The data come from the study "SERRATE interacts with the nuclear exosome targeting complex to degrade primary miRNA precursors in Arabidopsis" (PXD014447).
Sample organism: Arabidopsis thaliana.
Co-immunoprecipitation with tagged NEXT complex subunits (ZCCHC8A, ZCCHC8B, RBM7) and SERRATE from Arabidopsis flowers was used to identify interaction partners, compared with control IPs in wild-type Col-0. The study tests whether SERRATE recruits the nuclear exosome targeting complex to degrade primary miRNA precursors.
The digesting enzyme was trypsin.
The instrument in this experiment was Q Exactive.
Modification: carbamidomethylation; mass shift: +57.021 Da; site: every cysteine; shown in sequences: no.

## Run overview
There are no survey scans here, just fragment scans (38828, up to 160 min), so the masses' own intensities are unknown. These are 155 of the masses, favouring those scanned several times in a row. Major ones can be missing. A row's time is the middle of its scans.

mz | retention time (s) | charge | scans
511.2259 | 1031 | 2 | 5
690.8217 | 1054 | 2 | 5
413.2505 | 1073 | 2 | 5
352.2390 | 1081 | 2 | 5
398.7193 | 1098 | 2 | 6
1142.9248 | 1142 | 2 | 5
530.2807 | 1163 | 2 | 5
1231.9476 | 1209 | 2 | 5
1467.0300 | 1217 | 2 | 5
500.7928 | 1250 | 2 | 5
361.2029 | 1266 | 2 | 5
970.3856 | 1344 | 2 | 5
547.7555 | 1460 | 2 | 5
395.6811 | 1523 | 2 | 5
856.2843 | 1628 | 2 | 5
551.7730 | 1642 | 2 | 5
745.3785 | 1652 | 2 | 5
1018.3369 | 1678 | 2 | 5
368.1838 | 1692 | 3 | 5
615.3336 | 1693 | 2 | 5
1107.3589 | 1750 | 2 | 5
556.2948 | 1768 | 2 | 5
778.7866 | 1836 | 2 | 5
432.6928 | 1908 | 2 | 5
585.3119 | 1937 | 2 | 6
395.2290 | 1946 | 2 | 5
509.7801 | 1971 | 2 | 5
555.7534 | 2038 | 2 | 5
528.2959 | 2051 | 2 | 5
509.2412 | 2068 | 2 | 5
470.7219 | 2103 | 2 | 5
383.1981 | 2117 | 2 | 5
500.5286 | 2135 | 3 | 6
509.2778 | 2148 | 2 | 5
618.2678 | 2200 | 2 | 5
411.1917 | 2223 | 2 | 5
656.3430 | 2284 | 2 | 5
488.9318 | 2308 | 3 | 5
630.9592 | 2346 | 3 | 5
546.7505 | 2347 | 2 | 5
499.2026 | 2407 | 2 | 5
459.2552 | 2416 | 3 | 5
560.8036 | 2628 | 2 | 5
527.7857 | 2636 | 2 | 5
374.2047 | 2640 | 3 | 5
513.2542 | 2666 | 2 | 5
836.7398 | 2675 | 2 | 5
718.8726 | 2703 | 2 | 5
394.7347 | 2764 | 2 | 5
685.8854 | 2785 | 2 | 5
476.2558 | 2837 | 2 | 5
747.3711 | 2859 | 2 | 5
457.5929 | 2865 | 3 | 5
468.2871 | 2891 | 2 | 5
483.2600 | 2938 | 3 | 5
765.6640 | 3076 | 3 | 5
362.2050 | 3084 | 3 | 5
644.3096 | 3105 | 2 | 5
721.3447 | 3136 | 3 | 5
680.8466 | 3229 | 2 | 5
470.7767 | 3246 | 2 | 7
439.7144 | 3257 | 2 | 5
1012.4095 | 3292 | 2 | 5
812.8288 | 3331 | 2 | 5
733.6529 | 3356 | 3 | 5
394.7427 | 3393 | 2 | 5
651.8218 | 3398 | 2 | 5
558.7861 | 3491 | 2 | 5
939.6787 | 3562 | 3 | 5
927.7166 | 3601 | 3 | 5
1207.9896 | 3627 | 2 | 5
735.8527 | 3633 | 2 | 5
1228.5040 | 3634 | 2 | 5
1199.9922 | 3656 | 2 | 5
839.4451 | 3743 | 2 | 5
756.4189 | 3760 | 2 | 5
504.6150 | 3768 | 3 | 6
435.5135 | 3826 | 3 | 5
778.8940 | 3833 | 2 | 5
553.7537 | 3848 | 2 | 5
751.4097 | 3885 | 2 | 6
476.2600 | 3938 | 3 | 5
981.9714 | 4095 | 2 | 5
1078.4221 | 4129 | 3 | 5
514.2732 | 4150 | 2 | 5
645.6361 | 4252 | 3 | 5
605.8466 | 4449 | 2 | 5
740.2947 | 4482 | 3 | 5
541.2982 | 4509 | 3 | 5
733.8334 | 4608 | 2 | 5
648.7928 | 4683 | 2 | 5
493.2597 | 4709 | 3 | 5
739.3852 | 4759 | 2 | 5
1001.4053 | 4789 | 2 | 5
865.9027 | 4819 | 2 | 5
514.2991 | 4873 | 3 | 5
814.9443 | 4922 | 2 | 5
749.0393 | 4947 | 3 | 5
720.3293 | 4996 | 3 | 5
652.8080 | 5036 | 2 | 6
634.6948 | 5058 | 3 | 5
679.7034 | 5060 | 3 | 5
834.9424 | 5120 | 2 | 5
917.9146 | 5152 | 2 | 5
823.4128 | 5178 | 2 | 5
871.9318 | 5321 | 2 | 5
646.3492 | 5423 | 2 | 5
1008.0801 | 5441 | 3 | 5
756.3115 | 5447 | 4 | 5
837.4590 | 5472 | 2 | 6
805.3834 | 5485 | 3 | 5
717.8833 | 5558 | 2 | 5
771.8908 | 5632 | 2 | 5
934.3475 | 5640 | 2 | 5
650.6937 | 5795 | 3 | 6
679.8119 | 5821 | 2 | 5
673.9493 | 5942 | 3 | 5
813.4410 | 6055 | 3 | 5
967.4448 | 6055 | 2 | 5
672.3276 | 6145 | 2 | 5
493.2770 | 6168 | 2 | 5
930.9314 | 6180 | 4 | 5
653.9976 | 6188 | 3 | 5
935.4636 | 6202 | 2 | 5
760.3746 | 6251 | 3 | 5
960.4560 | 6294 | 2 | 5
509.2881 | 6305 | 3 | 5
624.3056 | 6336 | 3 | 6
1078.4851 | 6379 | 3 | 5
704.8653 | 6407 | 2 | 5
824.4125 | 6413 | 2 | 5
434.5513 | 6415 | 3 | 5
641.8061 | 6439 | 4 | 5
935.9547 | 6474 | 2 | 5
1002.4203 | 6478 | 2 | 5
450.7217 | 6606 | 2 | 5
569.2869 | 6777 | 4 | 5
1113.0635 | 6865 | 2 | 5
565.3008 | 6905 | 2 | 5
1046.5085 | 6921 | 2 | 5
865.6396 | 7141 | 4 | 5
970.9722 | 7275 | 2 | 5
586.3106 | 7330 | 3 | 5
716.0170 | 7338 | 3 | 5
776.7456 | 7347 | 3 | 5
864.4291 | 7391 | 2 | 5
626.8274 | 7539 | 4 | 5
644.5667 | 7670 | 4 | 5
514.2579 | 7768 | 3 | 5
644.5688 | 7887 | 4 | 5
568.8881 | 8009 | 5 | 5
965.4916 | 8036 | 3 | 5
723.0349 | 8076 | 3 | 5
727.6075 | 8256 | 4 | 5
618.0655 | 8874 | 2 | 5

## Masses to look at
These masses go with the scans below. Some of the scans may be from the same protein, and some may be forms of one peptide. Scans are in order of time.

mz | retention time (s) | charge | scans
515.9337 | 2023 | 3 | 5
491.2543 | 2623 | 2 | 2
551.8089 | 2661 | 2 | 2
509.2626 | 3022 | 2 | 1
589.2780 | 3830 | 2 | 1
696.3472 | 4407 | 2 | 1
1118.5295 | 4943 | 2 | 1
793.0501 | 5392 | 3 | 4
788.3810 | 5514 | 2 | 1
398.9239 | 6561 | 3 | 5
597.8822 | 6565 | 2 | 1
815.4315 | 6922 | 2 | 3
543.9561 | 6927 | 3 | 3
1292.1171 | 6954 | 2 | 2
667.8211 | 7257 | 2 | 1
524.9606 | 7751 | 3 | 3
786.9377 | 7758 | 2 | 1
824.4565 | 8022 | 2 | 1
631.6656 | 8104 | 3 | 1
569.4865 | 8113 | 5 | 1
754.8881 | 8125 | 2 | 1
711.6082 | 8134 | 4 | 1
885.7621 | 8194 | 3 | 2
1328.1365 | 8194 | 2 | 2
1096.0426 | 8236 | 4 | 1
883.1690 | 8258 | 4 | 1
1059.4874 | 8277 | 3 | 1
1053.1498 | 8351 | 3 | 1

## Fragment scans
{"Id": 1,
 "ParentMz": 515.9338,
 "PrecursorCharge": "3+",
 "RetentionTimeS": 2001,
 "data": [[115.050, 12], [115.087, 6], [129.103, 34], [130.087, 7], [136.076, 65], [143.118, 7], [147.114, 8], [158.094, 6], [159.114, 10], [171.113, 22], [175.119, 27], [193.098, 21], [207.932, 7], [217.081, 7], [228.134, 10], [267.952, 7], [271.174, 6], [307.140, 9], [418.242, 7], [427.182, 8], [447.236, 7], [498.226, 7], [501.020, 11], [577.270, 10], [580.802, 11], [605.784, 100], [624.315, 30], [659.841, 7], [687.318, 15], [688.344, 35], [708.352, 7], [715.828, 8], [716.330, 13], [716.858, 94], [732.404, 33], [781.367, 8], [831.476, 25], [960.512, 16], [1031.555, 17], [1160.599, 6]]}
Ions assigned:
175.119	y1
418.242	y3
732.404	y6
831.476	y7
960.512	y8
1031.555	y9
1160.599	y10
580.802	y10^2
624.315	y11^2
659.841	y12^2
688.344	y13^2
716.858	y14^2
171.113	b2
228.134	b3
158.094	y1-NH3
708.352	y14-NH3^2
143.118	a2
115.050	internal GG
217.081	internal SE
Interpretation: IGGASEAEVGEKKDR (confidence 0.99)
From: Chaperonin CPN60, mitochondrial (CPN60, P29197)

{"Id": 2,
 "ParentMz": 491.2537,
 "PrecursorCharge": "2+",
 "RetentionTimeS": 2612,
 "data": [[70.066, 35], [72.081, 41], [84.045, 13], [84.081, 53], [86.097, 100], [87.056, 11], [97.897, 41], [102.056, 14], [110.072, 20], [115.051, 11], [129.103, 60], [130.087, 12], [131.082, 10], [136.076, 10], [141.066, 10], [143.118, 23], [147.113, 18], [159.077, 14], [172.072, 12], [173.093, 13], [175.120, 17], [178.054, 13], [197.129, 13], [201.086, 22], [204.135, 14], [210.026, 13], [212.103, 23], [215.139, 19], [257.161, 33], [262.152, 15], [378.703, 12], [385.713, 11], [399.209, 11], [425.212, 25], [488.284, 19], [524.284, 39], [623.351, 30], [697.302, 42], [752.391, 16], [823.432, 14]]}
Ions assigned:
175.120	y1
262.152	y2
425.212	y3
524.284	y4
623.351	y5
752.391	y6
823.432	y7
159.077	b2
141.066	b2-H2O
212.103	b3-H2O
131.082	a2
72.081	imm V
84.045	imm E-H2O
102.056	imm E
136.076	imm Y
Interpretation: GTAEVVYSR (confidence 0.99)
From: THO complex subunit 4A (ALY1, Q8L773)

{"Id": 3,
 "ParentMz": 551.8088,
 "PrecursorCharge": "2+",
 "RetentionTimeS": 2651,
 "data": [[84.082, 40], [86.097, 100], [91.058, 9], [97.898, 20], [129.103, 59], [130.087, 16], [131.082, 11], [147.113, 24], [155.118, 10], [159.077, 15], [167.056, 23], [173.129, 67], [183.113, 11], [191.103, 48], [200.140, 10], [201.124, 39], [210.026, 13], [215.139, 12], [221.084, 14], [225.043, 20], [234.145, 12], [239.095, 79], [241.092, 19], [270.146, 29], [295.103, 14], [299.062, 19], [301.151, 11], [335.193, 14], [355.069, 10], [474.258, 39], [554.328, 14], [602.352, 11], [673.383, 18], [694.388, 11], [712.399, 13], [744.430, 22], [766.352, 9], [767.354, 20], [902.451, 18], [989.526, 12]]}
Ions assigned:
191.103	y2
474.258	y5
602.352	y6
673.383	y7
744.430	y8
989.526	y11
201.124	b2
183.113	b2-H2O
270.146	b3-H2O
173.129	a2
131.082	internal SA-CO
159.077	internal SA
200.140	internal AK
301.151	internal SAAA
84.082	imm K-NH3
86.097	imm L/I
Interpretation: LSSAAAKPSVTA (confidence 0.99)
From: Small ribosomal subunit protein eS6z (RPS6A, O48549)

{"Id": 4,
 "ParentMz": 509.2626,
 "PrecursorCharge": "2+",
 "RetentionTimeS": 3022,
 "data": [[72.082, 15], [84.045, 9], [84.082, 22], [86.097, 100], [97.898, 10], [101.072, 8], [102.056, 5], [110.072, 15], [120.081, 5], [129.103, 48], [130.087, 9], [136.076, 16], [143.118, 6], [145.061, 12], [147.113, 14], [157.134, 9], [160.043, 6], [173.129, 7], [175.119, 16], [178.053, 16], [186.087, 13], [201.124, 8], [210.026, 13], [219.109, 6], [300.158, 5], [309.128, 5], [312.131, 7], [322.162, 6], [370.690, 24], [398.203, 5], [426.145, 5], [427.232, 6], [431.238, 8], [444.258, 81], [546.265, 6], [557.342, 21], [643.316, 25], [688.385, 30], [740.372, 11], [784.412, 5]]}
Ions assigned:
175.119	y1
444.258	y4
557.342	y5
688.385	y6
145.061	b2
427.232	y4-NH3
312.131	b4-H2O
186.087	internal GQ
84.045	imm Q-NH3
86.097	imm L/I
101.072	imm Q
Interpretation: GSGQMIPTAR (confidence 0.99)
From: 110 kDa U5 small nuclear ribonucleoprotein component CLO (CLO, Q9LNC5) (or a close relative)

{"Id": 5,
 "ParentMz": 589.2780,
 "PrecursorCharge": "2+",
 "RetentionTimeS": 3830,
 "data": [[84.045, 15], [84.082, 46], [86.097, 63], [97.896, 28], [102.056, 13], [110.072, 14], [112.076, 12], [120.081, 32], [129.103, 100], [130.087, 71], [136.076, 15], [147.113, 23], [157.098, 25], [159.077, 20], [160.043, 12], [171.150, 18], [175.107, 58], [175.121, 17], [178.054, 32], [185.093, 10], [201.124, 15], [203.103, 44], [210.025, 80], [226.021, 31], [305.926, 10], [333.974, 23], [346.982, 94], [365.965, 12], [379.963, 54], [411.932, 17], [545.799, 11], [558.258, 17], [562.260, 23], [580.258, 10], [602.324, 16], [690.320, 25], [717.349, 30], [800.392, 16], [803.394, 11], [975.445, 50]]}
Ions assigned:
147.113	y1
562.260	y4
690.320	y5
803.394	y6
975.445	y8
203.103	b2
129.103	y1-H2O
130.087	y1-NH3
185.093	b2-H2O
175.107	a2
84.045	imm Q-NH3
84.082	imm K-NH3
86.097	imm L/I
Interpretation: TTGDIQDNWK (confidence 0.99)
From: Alpha-galactosidase 2 (AGAL2, Q8RX86)

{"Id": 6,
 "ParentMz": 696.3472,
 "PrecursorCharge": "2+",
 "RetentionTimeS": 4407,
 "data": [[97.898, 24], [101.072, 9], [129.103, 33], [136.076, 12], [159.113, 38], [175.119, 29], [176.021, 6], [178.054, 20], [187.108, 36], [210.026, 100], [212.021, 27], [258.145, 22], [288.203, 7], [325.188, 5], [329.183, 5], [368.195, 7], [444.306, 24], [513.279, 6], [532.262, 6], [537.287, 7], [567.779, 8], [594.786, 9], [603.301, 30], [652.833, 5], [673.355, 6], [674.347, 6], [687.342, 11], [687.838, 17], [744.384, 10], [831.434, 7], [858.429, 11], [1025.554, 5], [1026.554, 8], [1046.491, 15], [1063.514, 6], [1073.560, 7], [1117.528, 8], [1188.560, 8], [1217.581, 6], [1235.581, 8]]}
Ions assigned:
175.119	y1
444.306	y3
1063.514	y9
532.262	y9^2
567.779	y10^2
603.301	y11^2
652.833	y12^2
187.108	b2
258.145	b3
329.183	b4
1217.581	b12
744.384	y6-NH3
858.429	y7-NH3
1046.491	y9-NH3
1117.528	y10-NH3
1188.560	y11-NH3
594.786	y11-NH3^2
368.195	b5-H2O
159.113	a2
687.342	prec-H2O^2
687.838	prec-NH3^2
Interpretation: SVAAGMNAMDLRR (confidence 0.99)
From: Chaperonin CPN60, mitochondrial (CPN60, P29197) (or a close relative)

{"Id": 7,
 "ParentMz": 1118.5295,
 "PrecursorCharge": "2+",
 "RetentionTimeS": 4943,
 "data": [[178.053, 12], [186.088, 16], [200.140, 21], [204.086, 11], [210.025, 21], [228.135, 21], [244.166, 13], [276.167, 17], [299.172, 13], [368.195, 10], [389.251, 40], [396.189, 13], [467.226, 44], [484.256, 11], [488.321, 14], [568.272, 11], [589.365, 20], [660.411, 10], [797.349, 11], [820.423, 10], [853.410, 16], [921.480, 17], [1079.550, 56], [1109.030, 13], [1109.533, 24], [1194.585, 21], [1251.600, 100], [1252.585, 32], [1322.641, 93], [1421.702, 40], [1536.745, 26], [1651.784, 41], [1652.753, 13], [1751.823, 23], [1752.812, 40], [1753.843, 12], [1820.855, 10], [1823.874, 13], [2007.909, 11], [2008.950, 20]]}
Ions assigned:
276.167	y2
389.251	y3
488.321	y4
589.365	y5
660.411	y6
820.423	y7
921.480	y8
1079.550	y10
1194.585	y11
1251.600	y12
1322.641	y13
1421.702	y14
1536.745	y15
1651.784	y16
1752.812	y17
1823.874	y18
2008.950	y20
228.135	b2
299.172	b3
484.256	b5
396.189	b4-NH3
467.226	b5-NH3
568.272	b6-NH3
797.349	b8-H2O
200.140	a2
1109.533	prec-H2O^2
186.088	internal AN
Interpretation: QVANATN(+0.98)DVAGDGTTCATVLTR (confidence 0.99)
From: Chaperonin CPN60, mitochondrial (CPN60, P29197) (or a close relative)

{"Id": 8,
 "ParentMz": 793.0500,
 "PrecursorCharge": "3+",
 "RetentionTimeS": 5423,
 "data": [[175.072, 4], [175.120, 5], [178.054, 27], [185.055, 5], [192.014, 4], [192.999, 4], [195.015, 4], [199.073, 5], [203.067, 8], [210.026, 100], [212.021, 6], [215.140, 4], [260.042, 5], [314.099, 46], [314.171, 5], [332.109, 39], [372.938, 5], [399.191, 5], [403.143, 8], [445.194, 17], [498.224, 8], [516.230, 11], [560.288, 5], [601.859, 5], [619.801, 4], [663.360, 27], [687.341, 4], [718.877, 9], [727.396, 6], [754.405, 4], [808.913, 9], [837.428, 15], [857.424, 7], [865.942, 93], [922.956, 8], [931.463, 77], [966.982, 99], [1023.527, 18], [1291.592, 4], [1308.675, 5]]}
Ions assigned:
175.120	y1
663.360	y11^2
727.396	y12^2
808.913	y13^2
837.428	y14^2
865.942	y15^2
931.463	y16^2
966.982	y17^2
1023.527	y18^2
203.067	b2
332.109	b3
445.194	b4
516.230	b5
1308.675	y11-NH3
718.877	y12-NH3^2
857.424	y15-NH3^2
922.956	y16-NH3^2
185.055	b2-H2O
314.099	b3-H2O
498.224	b5-H2O
175.072	a2
314.171	internal EIA
Interpretation: DSEIAMGGYQPYHLSTRQPAR (confidence 0.99)
From: Phospholipase D alpha 2 (PLDALPHA2, Q9SSQ9)

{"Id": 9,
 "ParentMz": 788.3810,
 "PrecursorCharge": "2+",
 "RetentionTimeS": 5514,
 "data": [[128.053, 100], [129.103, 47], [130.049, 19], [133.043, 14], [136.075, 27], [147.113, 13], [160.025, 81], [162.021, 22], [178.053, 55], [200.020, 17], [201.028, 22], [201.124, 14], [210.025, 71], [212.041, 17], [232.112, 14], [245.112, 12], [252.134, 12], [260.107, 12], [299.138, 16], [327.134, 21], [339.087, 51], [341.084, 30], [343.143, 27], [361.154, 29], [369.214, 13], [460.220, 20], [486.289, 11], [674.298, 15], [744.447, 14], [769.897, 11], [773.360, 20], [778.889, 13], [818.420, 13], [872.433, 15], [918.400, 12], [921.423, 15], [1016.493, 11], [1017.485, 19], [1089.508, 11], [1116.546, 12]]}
Ions assigned:
245.112	y2
918.400	y8
1017.485	y9
1116.546	y10
201.124	b2
361.154	b3
460.220	b4
130.049	y1-H2O
343.143	b3-H2O
133.043	imm C(cam)
Interpretation: VTCVVVDISKDDPE (confidence 0.90)

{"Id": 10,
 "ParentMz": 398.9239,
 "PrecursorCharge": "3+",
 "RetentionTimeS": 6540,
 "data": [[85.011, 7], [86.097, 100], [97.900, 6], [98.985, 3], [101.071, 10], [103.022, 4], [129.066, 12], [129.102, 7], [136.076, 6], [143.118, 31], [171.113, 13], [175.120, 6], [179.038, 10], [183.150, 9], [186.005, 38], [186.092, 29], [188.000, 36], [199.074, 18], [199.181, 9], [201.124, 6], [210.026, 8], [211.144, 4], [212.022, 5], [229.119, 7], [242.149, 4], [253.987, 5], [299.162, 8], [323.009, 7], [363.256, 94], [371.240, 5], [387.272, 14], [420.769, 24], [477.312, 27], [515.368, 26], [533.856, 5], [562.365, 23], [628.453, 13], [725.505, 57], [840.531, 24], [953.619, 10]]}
Ions assigned:
175.120	y1
387.272	y3
515.368	y4
628.453	y5
725.505	y6
363.256	y6^2
840.531	y7
420.769	y7^2
953.619	y8
477.312	y8^2
533.856	y9^2
562.365	y10^2
129.066	b2
242.149	b3
101.071	a2
143.118	internal GI-CO
171.113	internal GI
183.150	internal PL-CO
201.124	internal ID-CO
211.144	internal PL
229.119	internal ID
86.097	imm L/I
Interpretation: AGIIDPLKVIR (confidence 0.99)
From: Chaperonin CPN60, mitochondrial (CPN60, P29197) (or a close relative)

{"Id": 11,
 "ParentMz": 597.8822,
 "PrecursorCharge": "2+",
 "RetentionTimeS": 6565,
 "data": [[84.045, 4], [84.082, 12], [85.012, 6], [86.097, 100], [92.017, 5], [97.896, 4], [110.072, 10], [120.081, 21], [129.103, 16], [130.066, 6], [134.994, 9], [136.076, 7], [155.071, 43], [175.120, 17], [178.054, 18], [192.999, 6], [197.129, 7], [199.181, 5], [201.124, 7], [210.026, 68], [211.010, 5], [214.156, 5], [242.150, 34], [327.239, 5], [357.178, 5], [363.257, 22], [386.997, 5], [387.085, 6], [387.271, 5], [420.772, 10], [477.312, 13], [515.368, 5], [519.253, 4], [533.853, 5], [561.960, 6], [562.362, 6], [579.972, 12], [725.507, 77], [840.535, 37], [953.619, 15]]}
The same neutral mass as scan 10, in a different charge state and at about the same time. Shared peaks include that scan's y6, y6^2, y7, y7^2, y8, y8^2, y9^2 and y10^2.
Ions assigned:
175.120	y1
387.271	y3
515.368	y4
725.507	y6
363.257	y6^2
840.535	y7
420.772	y7^2
953.619	y8
477.312	y8^2
533.853	y9^2
562.362	y10^2
242.150	b3
214.156	a3
84.082	imm K-NH3
86.097	imm L/I
Interpretation: AGIIDPLKVIR (confidence 0.99)
From: Chaperonin CPN60, mitochondrial (CPN60, P29197) (or a close relative)

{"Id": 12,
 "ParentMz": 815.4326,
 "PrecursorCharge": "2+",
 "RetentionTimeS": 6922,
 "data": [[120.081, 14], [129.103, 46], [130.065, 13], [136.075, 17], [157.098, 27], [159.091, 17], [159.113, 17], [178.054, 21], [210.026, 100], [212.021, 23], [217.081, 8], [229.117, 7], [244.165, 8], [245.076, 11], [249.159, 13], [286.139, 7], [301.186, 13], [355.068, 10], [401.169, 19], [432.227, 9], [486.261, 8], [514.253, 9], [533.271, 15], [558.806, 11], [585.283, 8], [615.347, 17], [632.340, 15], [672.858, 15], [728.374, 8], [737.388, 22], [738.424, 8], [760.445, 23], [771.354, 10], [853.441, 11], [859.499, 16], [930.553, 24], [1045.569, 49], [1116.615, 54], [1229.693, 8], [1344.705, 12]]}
Ions assigned:
244.165	y2
301.186	y3
432.227	y4
533.271	y5
632.340	y6
760.445	y7
859.499	y8
930.553	y9
1045.569	y10
1116.615	y11
558.806	y11^2
1229.693	y12
615.347	y12^2
1344.705	y13
672.858	y13^2
737.388	y14^2
157.098	b2
286.139	b3
401.169	b4
514.253	b5
585.283	b6
771.354	b8
728.374	y14-H2O^2
129.103	a2
217.081	internal ED-CO
229.117	internal VE
245.076	internal ED
Interpretation: GVEDLADAVKVTMGPK (confidence 0.99)
From: Chaperonin CPN60, mitochondrial (CPN60, P29197) (or a close relative)

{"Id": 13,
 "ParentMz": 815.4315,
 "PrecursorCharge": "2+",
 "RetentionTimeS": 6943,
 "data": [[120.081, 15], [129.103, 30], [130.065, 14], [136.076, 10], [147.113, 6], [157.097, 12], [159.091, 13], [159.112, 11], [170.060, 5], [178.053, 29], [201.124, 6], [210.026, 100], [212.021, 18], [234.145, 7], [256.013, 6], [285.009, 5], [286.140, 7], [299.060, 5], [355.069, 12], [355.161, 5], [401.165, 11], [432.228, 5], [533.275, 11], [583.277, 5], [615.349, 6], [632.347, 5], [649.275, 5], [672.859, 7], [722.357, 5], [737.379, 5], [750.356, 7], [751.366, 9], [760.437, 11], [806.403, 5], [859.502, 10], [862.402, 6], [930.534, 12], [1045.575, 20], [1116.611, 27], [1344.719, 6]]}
Same precursor as scan 12 and at about the same time. Shared peaks include that scan's y8, y9, y10, y11, y12^2, y13, y13^2 and y14^2.
Ions assigned:
147.113	y1
432.228	y4
533.275	y5
632.347	y6
760.437	y7
859.502	y8
930.534	y9
1045.575	y10
1116.611	y11
615.349	y12^2
1344.719	y13
672.859	y13^2
737.379	y14^2
157.097	b2
286.140	b3
401.165	b4
129.103	a2
Interpretation: GVEDLADAVKVTMGPK (confidence 0.99)
From: Chaperonin CPN60, mitochondrial (CPN60, P29197) (or a close relative)

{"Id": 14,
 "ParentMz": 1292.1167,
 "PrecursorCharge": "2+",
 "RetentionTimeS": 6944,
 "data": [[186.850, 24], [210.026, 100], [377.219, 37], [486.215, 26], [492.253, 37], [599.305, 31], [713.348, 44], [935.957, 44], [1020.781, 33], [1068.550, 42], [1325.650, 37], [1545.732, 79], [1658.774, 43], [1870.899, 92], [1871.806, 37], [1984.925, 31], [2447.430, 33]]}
Ions assigned:
377.219	y3
492.253	y4
1068.550	y9
1325.650	y12
1545.732	y14
1870.899	y17
935.957	y17^2
1984.925	y18
599.305	b5
713.348	b6
Interpretation: LLEQDNPDLGYDAAKGEYVDMVK (confidence 0.90)
From: Chaperonin CPN60, mitochondrial (CPN60, P29197)

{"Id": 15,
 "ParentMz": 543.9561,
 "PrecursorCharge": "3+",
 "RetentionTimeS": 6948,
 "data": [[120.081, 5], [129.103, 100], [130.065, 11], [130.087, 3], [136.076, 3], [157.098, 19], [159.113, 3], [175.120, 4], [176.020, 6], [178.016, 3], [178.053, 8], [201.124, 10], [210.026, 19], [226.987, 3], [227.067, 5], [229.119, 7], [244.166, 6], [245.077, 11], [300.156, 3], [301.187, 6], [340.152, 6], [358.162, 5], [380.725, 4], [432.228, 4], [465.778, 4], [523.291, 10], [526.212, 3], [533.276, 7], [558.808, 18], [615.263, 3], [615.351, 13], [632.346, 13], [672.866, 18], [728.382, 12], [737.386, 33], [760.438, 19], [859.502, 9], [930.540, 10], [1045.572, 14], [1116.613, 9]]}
The same neutral mass as scan 13, in a different charge state and at about the same time. Shared peaks include that scan's y7, y8, y9, y10, y11, y12^2, y13^2 and y14^2.
Ions assigned:
244.166	y2
301.187	y3
432.228	y4
533.276	y5
632.346	y6
760.438	y7
380.725	y7^2
859.502	y8
930.540	y9
465.778	y9^2
1045.572	y10
523.291	y10^2
1116.613	y11
558.808	y11^2
615.351	y12^2
672.866	y13^2
737.386	y14^2
157.098	b2
130.087	y1-NH3
728.382	y14-H2O^2
129.103	a2
201.124	internal VT
227.067	internal ED-H2O
229.119	internal VE
245.077	internal ED
300.156	internal DLA
340.152	internal EDL-H2O
358.162	internal EDL
Interpretation: GVEDLADAVKVTMGPK (confidence 0.99)
From: Chaperonin CPN60, mitochondrial (CPN60, P29197) (or a close relative)

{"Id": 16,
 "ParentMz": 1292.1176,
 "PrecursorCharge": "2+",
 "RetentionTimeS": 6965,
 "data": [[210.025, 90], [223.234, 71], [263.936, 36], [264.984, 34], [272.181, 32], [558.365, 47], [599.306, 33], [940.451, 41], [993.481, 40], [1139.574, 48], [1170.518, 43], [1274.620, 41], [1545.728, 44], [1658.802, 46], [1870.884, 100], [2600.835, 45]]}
Same precursor as scan 14 and at about the same time. Recurring here: scan 14's b5, y14 and y17.
Ions assigned:
940.451	y8
1139.574	y10
1545.728	y14
1658.802	y15
1870.884	y17
599.306	b5
1170.518	y21-NH3^2
Interpretation: LLEQDNPDLGYDAAKGEYVDMVK (confidence 0.90)
From: Chaperonin CPN60, mitochondrial (CPN60, P29197)

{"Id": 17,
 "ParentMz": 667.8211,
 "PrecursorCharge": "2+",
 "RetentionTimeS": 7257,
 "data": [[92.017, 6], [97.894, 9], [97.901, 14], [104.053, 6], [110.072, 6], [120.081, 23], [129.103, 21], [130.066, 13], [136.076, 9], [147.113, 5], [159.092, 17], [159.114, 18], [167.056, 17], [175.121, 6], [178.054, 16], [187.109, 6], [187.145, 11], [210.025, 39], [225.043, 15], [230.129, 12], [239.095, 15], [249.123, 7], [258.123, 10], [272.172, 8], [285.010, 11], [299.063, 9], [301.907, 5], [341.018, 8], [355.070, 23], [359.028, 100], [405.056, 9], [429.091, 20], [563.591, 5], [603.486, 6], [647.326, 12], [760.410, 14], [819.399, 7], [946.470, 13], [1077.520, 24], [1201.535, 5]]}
Ions assigned:
175.121	y1
272.172	y2
647.326	y5
760.410	y6
946.470	y8
1077.520	y9
258.123	b2
230.129	a2
104.053	imm M
120.081	imm F
159.092	imm W
Interpretation: WAMGEIFNNPR (confidence 0.99)
From: Cytochrome P450 (At1g28430, A0A5S9W7A3)

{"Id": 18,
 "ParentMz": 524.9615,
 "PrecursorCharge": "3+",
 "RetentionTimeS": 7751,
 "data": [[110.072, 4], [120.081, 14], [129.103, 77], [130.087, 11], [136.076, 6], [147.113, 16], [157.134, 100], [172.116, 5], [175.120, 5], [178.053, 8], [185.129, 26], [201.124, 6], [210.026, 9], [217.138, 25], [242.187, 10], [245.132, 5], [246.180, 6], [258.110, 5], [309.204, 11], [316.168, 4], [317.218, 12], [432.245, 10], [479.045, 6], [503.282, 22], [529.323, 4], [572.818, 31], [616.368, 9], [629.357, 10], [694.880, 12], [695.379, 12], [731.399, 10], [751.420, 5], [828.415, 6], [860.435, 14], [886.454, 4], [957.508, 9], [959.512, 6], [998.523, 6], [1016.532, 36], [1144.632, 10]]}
Ions assigned:
147.113	y1
246.180	y2
317.218	y3
432.245	y4
503.282	y5
616.368	y6
731.399	y7
860.435	y8
959.512	y9
1016.532	y10
1144.632	y11
572.818	y11^2
629.357	y12^2
694.880	y13^2
751.420	y14^2
185.129	b2
316.168	b3
957.508	b9
129.103	y1-H2O
130.087	y1-NH3
998.523	y10-H2O
157.134	a2
217.138	internal LM-CO
242.187	internal LK
245.132	internal LM
258.110	internal ADA
695.379	y13^2 isotope
Interpretation: ALMLKGVEDLADAVK (confidence 0.99)
From: Chaperonin CPN60, mitochondrial (CPN60, P29197)

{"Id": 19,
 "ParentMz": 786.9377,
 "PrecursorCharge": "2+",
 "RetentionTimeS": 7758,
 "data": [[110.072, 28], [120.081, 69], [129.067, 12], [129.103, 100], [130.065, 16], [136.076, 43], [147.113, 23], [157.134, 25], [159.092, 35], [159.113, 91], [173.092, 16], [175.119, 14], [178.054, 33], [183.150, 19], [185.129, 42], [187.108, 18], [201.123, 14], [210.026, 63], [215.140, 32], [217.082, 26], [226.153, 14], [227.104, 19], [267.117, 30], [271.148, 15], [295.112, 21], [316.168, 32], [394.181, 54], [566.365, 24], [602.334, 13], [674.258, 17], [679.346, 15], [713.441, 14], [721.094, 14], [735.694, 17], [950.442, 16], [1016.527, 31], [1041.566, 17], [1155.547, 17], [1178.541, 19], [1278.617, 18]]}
Same neutral mass as scan 18, in a different charge state and at about the same time. Recurring here: that scan's b2, b3, y1 and y10.
Ions assigned:
147.113	y1
1016.527	y10
185.129	b2
316.168	b3
713.441	b7
129.103	y1-H2O
157.134	a2
Interpretation: ALMLKGVEDLADAVK (confidence 0.90)
From: Chaperonin CPN60, mitochondrial (CPN60, P29197)

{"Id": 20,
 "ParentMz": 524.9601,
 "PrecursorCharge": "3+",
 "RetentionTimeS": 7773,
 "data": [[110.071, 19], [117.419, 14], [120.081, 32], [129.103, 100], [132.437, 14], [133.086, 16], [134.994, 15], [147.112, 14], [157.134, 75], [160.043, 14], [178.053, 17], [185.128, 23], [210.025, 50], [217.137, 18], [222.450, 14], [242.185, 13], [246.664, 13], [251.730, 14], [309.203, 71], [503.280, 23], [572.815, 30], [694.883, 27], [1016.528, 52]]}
The same neutral mass as scan 19, at another charge and at about the same time. The peaks in common include scan 19's b2, y1 and y10.
Ions assigned:
147.112	y1
503.280	y5
1016.528	y10
572.815	y11^2
694.883	y13^2
185.128	b2
129.103	y1-H2O
157.134	a2
Interpretation: ALMLKGVEDLADAVK (confidence 0.90)
From: Chaperonin CPN60, mitochondrial (CPN60, P29197)

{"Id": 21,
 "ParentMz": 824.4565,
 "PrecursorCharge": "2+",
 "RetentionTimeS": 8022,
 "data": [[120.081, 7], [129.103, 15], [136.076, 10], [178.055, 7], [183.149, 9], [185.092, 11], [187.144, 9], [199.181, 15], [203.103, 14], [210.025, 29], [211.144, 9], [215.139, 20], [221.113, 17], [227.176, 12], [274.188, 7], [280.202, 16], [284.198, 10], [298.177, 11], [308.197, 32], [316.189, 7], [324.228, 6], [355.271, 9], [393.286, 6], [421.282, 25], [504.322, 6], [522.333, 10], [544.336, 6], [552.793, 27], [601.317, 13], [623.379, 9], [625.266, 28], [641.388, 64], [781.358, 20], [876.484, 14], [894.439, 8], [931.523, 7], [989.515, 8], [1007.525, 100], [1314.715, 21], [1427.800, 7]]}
Ions assigned:
221.113	y2
544.336	y5
641.388	y6
227.176	b2
284.198	b3
876.484	b8
1007.525	b9
552.793	b10^2
601.317	b11^2
1314.715	b12
1427.800	b13
203.103	y2-H2O
316.189	y3-H2O
623.379	y6-H2O
989.515	b9-H2O
199.181	a2
183.149	internal PI-CO
187.144	internal LT-CO
211.144	internal PI
215.139	internal LT
308.197	internal PPI
324.228	internal PIL
421.282	internal PPIL
522.333	internal PPILT
136.076	imm Y
Interpretation: ILGVKSDYMPPILTT (confidence 0.99)
From: Phospholipase D alpha 2 (PLDALPHA2, Q9SSQ9)

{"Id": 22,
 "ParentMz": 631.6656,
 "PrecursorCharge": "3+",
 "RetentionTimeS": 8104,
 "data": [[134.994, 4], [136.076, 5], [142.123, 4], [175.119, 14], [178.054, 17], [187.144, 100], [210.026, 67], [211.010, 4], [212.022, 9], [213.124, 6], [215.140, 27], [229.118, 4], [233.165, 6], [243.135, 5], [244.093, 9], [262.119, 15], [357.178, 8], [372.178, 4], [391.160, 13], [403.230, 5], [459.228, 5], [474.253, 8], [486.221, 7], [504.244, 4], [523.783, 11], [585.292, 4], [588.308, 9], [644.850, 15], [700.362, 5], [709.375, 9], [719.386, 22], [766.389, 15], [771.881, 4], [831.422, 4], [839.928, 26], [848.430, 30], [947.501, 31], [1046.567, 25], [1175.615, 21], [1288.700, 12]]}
Ions assigned:
175.119	y1
403.230	y3
719.386	y6
848.430	y7
947.501	y8
474.253	y8^2
1046.567	y9
523.783	y9^2
1175.615	y10
588.308	y10^2
1288.700	y11
644.850	y11^2
709.375	y12^2
766.389	y13^2
839.928	y14^2
215.140	b2
831.422	y14-NH3^2
459.228	b4-NH3
700.362	b6-H2O
187.144	a2
229.118	internal EV
243.135	internal EL
244.093	internal NE
262.119	internal FN
357.178	internal NEL
372.178	internal ELE
391.160	internal FNE
486.221	internal NELE
504.244	internal LFNE
Interpretation: TLFNELEVVEGMKLDR (confidence 0.50) or TLFNELEVVEGMKIDR (confidence 0.50)
These differ only by I and L, which have the same mass.
From: Chaperonin CPN60, mitochondrial (CPN60, P29197) (or a close relative)

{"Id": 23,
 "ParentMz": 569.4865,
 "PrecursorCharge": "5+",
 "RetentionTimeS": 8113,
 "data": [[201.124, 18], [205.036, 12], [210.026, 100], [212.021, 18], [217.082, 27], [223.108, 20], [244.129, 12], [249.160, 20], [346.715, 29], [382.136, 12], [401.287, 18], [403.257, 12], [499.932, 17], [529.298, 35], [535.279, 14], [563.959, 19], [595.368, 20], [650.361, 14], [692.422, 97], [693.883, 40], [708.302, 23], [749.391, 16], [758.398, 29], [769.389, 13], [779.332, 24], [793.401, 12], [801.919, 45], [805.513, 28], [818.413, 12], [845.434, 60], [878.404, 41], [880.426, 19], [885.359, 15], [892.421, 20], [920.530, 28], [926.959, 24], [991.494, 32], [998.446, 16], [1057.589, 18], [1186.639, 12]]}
Ions assigned:
401.287	y3
595.368	y5
692.422	y6
346.715	y6^2
805.513	y7
403.257	y7^2
920.530	y8
1057.589	y9
529.298	y9^2
1186.639	y10
650.361	y11^2
693.883	y12^2
758.398	y13^2
801.919	y14^2
845.434	y15^2
563.959	y15^3
926.959	y16^2
878.404	b7
991.494	b8
749.391	y13-H2O^2
793.401	y14-NH3^2
201.124	internal SL
217.082	internal SE
244.129	internal DK
382.136	internal EHD
Interpretation: VADKYWDLYSSESLEHDLPGHLLR (confidence 0.99)
From: Phospholipase D alpha 2 (PLDALPHA2, Q9SSQ9)

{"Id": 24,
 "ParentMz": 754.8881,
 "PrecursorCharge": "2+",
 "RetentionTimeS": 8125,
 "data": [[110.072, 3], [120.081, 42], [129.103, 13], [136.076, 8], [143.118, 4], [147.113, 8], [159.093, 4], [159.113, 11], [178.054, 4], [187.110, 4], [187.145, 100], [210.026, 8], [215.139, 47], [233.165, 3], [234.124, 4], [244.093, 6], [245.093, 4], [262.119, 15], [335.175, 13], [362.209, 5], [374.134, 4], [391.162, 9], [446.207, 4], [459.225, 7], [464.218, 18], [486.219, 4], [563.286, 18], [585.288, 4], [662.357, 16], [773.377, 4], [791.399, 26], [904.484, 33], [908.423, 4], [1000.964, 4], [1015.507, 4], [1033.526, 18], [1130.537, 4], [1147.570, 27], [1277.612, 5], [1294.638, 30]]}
Ions assigned:
147.113	y1
335.175	y3
464.218	y4
563.286	y5
662.357	y6
791.399	y7
904.484	y8
1033.526	y9
1147.570	y10
1294.638	y11
215.139	b2
362.209	b3
129.103	y1-H2O
446.207	y4-H2O
1015.507	y9-H2O
1130.537	y10-NH3
1277.612	y11-NH3
459.225	b4-NH3
187.145	a2
234.124	internal FN-CO
244.093	internal NE
262.119	internal FN
391.162	internal FNE
486.219	internal NELE
120.081	imm F
Interpretation: TLFNELEVVEGMK (confidence 0.99)
From: Chaperonin CPN60, mitochondrial (CPN60, P29197) (or a close relative)

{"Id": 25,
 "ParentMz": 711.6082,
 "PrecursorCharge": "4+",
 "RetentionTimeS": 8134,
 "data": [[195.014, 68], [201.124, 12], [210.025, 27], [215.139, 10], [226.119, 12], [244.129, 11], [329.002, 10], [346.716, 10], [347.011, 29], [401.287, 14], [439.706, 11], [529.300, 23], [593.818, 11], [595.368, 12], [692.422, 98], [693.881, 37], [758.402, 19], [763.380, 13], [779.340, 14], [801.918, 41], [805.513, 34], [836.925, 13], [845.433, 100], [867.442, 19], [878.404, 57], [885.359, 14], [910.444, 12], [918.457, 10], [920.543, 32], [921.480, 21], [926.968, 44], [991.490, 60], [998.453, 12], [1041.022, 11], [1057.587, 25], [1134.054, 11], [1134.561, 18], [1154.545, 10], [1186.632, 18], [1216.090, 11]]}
Same neutral mass as scan 23, at another charge and at about the same time. Shared peaks include scan 23's y9, y9^2, y10, y12^2, y13^2, y14^2, y15^2 and y16^2.
Ions assigned:
401.287	y3
595.368	y5
692.422	y6
346.716	y6^2
805.513	y7
920.543	y8
1057.587	y9
529.300	y9^2
1186.632	y10
593.818	y10^2
693.881	y12^2
758.402	y13^2
801.918	y14^2
845.433	y15^2
926.968	y16^2
1041.022	y18^2
1134.054	y19^2
763.380	b6
878.404	b7
439.706	b7^2
991.490	b8
1154.545	b9
836.925	y15-NH3^2
918.457	y16-NH3^2
201.124	internal SL
244.129	internal DK
1134.561	y19^2 isotope
Interpretation: VADKYWDLYSSESLEHDLPGHLLR (confidence 0.99)
From: Phospholipase D alpha 2 (PLDALPHA2, Q9SSQ9)

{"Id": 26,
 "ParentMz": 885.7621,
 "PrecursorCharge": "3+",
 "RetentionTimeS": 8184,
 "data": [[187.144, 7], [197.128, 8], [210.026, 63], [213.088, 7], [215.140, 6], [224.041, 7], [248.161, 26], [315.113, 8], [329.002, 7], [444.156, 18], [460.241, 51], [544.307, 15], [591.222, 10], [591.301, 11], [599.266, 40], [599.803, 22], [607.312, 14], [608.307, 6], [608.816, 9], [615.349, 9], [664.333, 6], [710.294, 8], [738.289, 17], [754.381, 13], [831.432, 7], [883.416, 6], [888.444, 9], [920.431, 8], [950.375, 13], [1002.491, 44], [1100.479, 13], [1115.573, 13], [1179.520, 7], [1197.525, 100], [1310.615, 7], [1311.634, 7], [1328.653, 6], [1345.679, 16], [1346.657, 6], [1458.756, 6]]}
Ions assigned:
248.161	y2
460.241	y4
607.312	y5
754.381	y6
883.416	y7
1100.479	y9
1197.525	y10
599.266	y10^2
1310.615	y11
544.307	b5
615.349	b6
831.432	b8
888.444	b9
1002.491	b10
1115.573	b11
1345.679	b13
1458.756	b14
1179.520	y10-H2O
1328.653	b13-NH3
187.144	internal IT-CO
197.128	internal IT-H2O
213.088	internal PD
215.140	internal IT
315.113	internal PGC
444.156	internal PGCE
591.222	internal PGCEF
738.289	internal PGCEFF
Interpretation: YPIGIASEGNITELPGCEFFPDTK (confidence 0.98)
From: Phospholipase D alpha 2 (PLDALPHA2, Q9SSQ9)

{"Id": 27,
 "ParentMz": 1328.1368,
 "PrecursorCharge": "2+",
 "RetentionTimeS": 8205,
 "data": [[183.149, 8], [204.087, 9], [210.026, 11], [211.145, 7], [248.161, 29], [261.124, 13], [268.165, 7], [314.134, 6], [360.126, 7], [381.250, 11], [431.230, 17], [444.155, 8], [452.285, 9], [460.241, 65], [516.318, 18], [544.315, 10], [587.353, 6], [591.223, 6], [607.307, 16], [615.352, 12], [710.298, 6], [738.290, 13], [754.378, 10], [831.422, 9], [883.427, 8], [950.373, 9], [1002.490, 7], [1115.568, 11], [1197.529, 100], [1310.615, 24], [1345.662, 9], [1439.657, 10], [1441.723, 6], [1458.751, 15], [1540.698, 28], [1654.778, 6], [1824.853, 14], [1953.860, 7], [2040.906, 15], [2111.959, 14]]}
Same neutral mass as scan 26, in a different charge state and at about the same time. Shared peaks include that scan's b14, y2, y4, y5, y6, y7, y10 and y11.
Ions assigned:
248.161	y2
460.241	y4
607.307	y5
754.378	y6
883.427	y7
1197.529	y10
1310.615	y11
1439.657	y12
1540.698	y13
1824.853	y16
2040.906	y18
2111.959	y19
261.124	b2
431.230	b4
544.315	b5
615.352	b6
831.422	b8
1002.490	b10
1115.568	b11
1345.662	b13
1458.751	b14
1441.723	b14-NH3
516.318	a5
587.353	a6
183.149	internal PI-CO
211.145	internal PI
268.165	internal PIG
314.134	internal PDT
381.250	internal PIGI
444.155	internal PGCE
452.285	internal PIGIA
591.223	internal PGCEF
738.290	internal PGCEFF
Interpretation: YPIGIASEGNITELPGCEFFPDTK (confidence 0.99)
From: Phospholipase D alpha 2 (PLDALPHA2, Q9SSQ9)

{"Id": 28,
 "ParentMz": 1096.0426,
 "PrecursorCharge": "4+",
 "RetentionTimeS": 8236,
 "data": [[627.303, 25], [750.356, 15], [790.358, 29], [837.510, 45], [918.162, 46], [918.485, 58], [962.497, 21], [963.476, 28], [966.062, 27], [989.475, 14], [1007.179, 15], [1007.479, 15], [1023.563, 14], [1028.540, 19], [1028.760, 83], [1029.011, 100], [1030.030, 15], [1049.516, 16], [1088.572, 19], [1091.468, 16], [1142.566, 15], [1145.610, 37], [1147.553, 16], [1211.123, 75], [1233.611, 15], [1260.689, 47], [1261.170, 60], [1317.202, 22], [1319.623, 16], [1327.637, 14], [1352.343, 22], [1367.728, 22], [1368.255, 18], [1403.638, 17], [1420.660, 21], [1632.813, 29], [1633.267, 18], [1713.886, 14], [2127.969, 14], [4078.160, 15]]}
Ions assigned:
837.510	y14^2
966.062	y16^2
1023.563	y17^2
1145.610	y19^2
1211.123	y20^2
1317.202	y22^2
1367.728	y23^2
1088.572	y28^3
1713.886	y29^2
627.303	internal PTAEEV
Interpretation: YYPTAEEVYGEDVETLVMDEDEQPLEQPIIKPVRDIR isolated at M+2 (confidence 0.90)
From: 110 kDa U5 small nuclear ribonucleoprotein component CLO (CLO, Q9LNC5)

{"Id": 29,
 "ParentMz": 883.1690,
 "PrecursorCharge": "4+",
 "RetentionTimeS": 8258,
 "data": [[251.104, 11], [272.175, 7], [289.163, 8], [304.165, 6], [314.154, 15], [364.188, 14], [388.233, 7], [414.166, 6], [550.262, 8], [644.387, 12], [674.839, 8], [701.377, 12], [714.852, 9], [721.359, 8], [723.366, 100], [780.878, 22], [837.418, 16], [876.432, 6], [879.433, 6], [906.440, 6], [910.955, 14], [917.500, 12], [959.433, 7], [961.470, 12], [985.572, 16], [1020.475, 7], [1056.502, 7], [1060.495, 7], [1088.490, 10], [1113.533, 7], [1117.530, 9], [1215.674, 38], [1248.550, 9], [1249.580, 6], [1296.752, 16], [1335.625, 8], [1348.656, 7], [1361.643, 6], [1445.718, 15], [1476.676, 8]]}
Ions assigned:
289.163	y2
388.233	y3
644.387	y5
917.500	y7
1348.656	y11
674.839	y11^2
1445.718	y12
723.366	y12^2
780.878	y13^2
837.418	y14^2
910.955	y15^2
961.470	y16^2
906.440	y23^3
1060.495	b8
1117.530	b9
1248.550	b10
1361.643	b11
1476.676	b12
714.852	y12-NH3^2
314.154	b3-H2O
550.262	b9-H2O^2
304.165	a3
Interpretation: MSLWYEHLGMLDETFLDPSSQECIQKVNR isolated at M+3 (confidence 0.99)
From: Phospholipase D alpha 2 (PLDALPHA2, Q9SSQ9)

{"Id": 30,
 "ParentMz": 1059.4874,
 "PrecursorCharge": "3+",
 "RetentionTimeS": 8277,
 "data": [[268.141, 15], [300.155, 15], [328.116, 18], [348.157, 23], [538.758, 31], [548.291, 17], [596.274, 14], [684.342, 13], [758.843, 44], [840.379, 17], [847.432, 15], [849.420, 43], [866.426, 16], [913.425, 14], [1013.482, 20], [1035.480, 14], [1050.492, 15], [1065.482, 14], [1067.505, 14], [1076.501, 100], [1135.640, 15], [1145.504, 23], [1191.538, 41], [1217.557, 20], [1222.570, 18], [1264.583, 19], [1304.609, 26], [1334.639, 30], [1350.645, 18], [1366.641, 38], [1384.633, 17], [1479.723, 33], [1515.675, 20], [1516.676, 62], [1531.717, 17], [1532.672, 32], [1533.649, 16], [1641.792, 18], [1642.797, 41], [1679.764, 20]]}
Ions assigned:
548.291	y4
1191.538	y10
596.274	y10^2
1304.609	y11
348.157	b3
1076.501	b8
538.758	b8^2
1264.583	b10
Interpretation: M(+15.99)SLWYEHLGMLDETFLDPSSQECIQK isolated at M+3 (confidence 0.30) or MSLWYEHLGM(+15.99)LDETFLDPSSQECIQK isolated at M+3 (confidence 0.25)
Positional isomers that this scan does not fully resolve.
From: Phospholipase D alpha 2 (PLDALPHA2, Q9SSQ9), if the peptide is right

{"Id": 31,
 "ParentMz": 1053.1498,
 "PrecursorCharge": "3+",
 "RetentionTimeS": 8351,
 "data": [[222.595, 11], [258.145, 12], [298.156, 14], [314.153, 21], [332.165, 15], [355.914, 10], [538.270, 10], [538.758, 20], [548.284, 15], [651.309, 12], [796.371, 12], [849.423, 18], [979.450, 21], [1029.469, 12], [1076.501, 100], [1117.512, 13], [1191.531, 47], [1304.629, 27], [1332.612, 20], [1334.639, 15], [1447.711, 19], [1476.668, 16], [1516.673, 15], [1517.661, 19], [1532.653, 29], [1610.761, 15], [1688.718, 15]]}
Ions assigned:
548.284	y4
979.450	y8
1076.501	y9
538.758	y9^2
1191.531	y10
1304.629	y11
332.165	b3
1117.512	b9
1476.668	b12
258.145	y2-NH3
314.153	b3-H2O
Interpretation: MSLWYEHLGMLDETFLDPSSQECIQK (confidence 0.90)
From: Phospholipase D alpha 2 (PLDALPHA2, Q9SSQ9)

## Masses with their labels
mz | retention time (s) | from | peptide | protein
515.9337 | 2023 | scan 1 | IGGASEAEVGEKKDR | CPN60
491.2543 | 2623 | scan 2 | GTAEVVYSR | ALY1
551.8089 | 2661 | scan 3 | LSSAAAKPSVTA | RPS6A
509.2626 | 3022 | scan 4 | GSGQMIPTAR | CLO (or a close relative)
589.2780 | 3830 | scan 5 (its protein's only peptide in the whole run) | TTGDIQDNWK | AGAL2 (rests on one peptide)
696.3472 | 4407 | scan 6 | SVAAGMNAMDLRR | CPN60 (or a close relative)
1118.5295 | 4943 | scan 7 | QVANATN(+0.98)DVAGDGTTCATVLTR | CPN60 (or a close relative)
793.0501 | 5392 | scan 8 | DSEIAMGGYQPYHLSTRQPAR | PLDALPHA2
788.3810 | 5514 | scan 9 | VTCVVVDISKDDPE | -
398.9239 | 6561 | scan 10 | AGIIDPLKVIR | CPN60 (or a close relative)
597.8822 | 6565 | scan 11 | AGIIDPLKVIR | CPN60 (or a close relative)
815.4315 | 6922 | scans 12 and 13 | GVEDLADAVKVTMGPK | CPN60 (or a close relative)
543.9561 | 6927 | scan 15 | GVEDLADAVKVTMGPK | CPN60 (or a close relative)
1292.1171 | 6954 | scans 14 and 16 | LLEQDNPDLGYDAAKGEYVDMVK | CPN60
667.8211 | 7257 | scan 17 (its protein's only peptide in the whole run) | WAMGEIFNNPR | Cytochrome P450 (A0A5S9W7A3) (rests on one peptide)
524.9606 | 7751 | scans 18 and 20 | ALMLKGVEDLADAVK | CPN60
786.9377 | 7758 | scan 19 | ALMLKGVEDLADAVK | CPN60
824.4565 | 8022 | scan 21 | ILGVKSDYMPPILTT | PLDALPHA2
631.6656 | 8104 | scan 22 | TLFNELEVVEGMKLDR (I or L uncertain) | CPN60 (or a close relative)
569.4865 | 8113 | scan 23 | VADKYWDLYSSESLEHDLPGHLLR | PLDALPHA2
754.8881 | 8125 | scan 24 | TLFNELEVVEGMK | CPN60 (or a close relative)
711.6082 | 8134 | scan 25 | VADKYWDLYSSESLEHDLPGHLLR | PLDALPHA2
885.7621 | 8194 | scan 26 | YPIGIASEGNITELPGCEFFPDTK | PLDALPHA2
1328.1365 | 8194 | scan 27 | YPIGIASEGNITELPGCEFFPDTK | PLDALPHA2
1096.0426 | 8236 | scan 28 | YYPTAEEVYGEDVETLVMDEDEQPLEQPIIKPVRDIR isolated at M+2 | CLO
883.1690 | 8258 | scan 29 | MSLWYEHLGMLDETFLDPSSQECIQKVNR isolated at M+3 | PLDALPHA2
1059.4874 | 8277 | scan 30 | M(+15.99)SLWYEHLGMLDETFLDPSSQECIQK isolated at M+3 (only a guess) | PLDALPHA2, if the peptide is right
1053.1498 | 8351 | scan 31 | MSLWYEHLGMLDETFLDPSSQECIQK | PLDALPHA2

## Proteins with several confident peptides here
- Scans 1, 6, 7, 10, 11, 12, 13, 14, 15, 16, 18, 19, 20, 22 and 24: 9 peptides of Chaperonin CPN60, mitochondrial (CPN60, P29197). These scans cover residues 44-64, 106-127, 136-148, 212-227, 411-425 and 499-532 of its 577 residues. 6 of the peptides could also come from a close relative.
- Scans 4 and 28: 2 peptides of 110 kDa U5 small nuclear ribonucleoprotein component CLO (CLO, Q9LNC5). These scans cover residues 75-111 and 818-827 of its 987 residues. 1 of the peptides could also come from a close relative.
- Scans 8, 21, 23, 25, 26, 27, 29 and 31: 6 peptides of Phospholipase D alpha 2 (PLDALPHA2, Q9SSQ9). These scans cover residues 689-709, 717-793 and 796-810 of its 810 residues. Scan 30 may belong here too.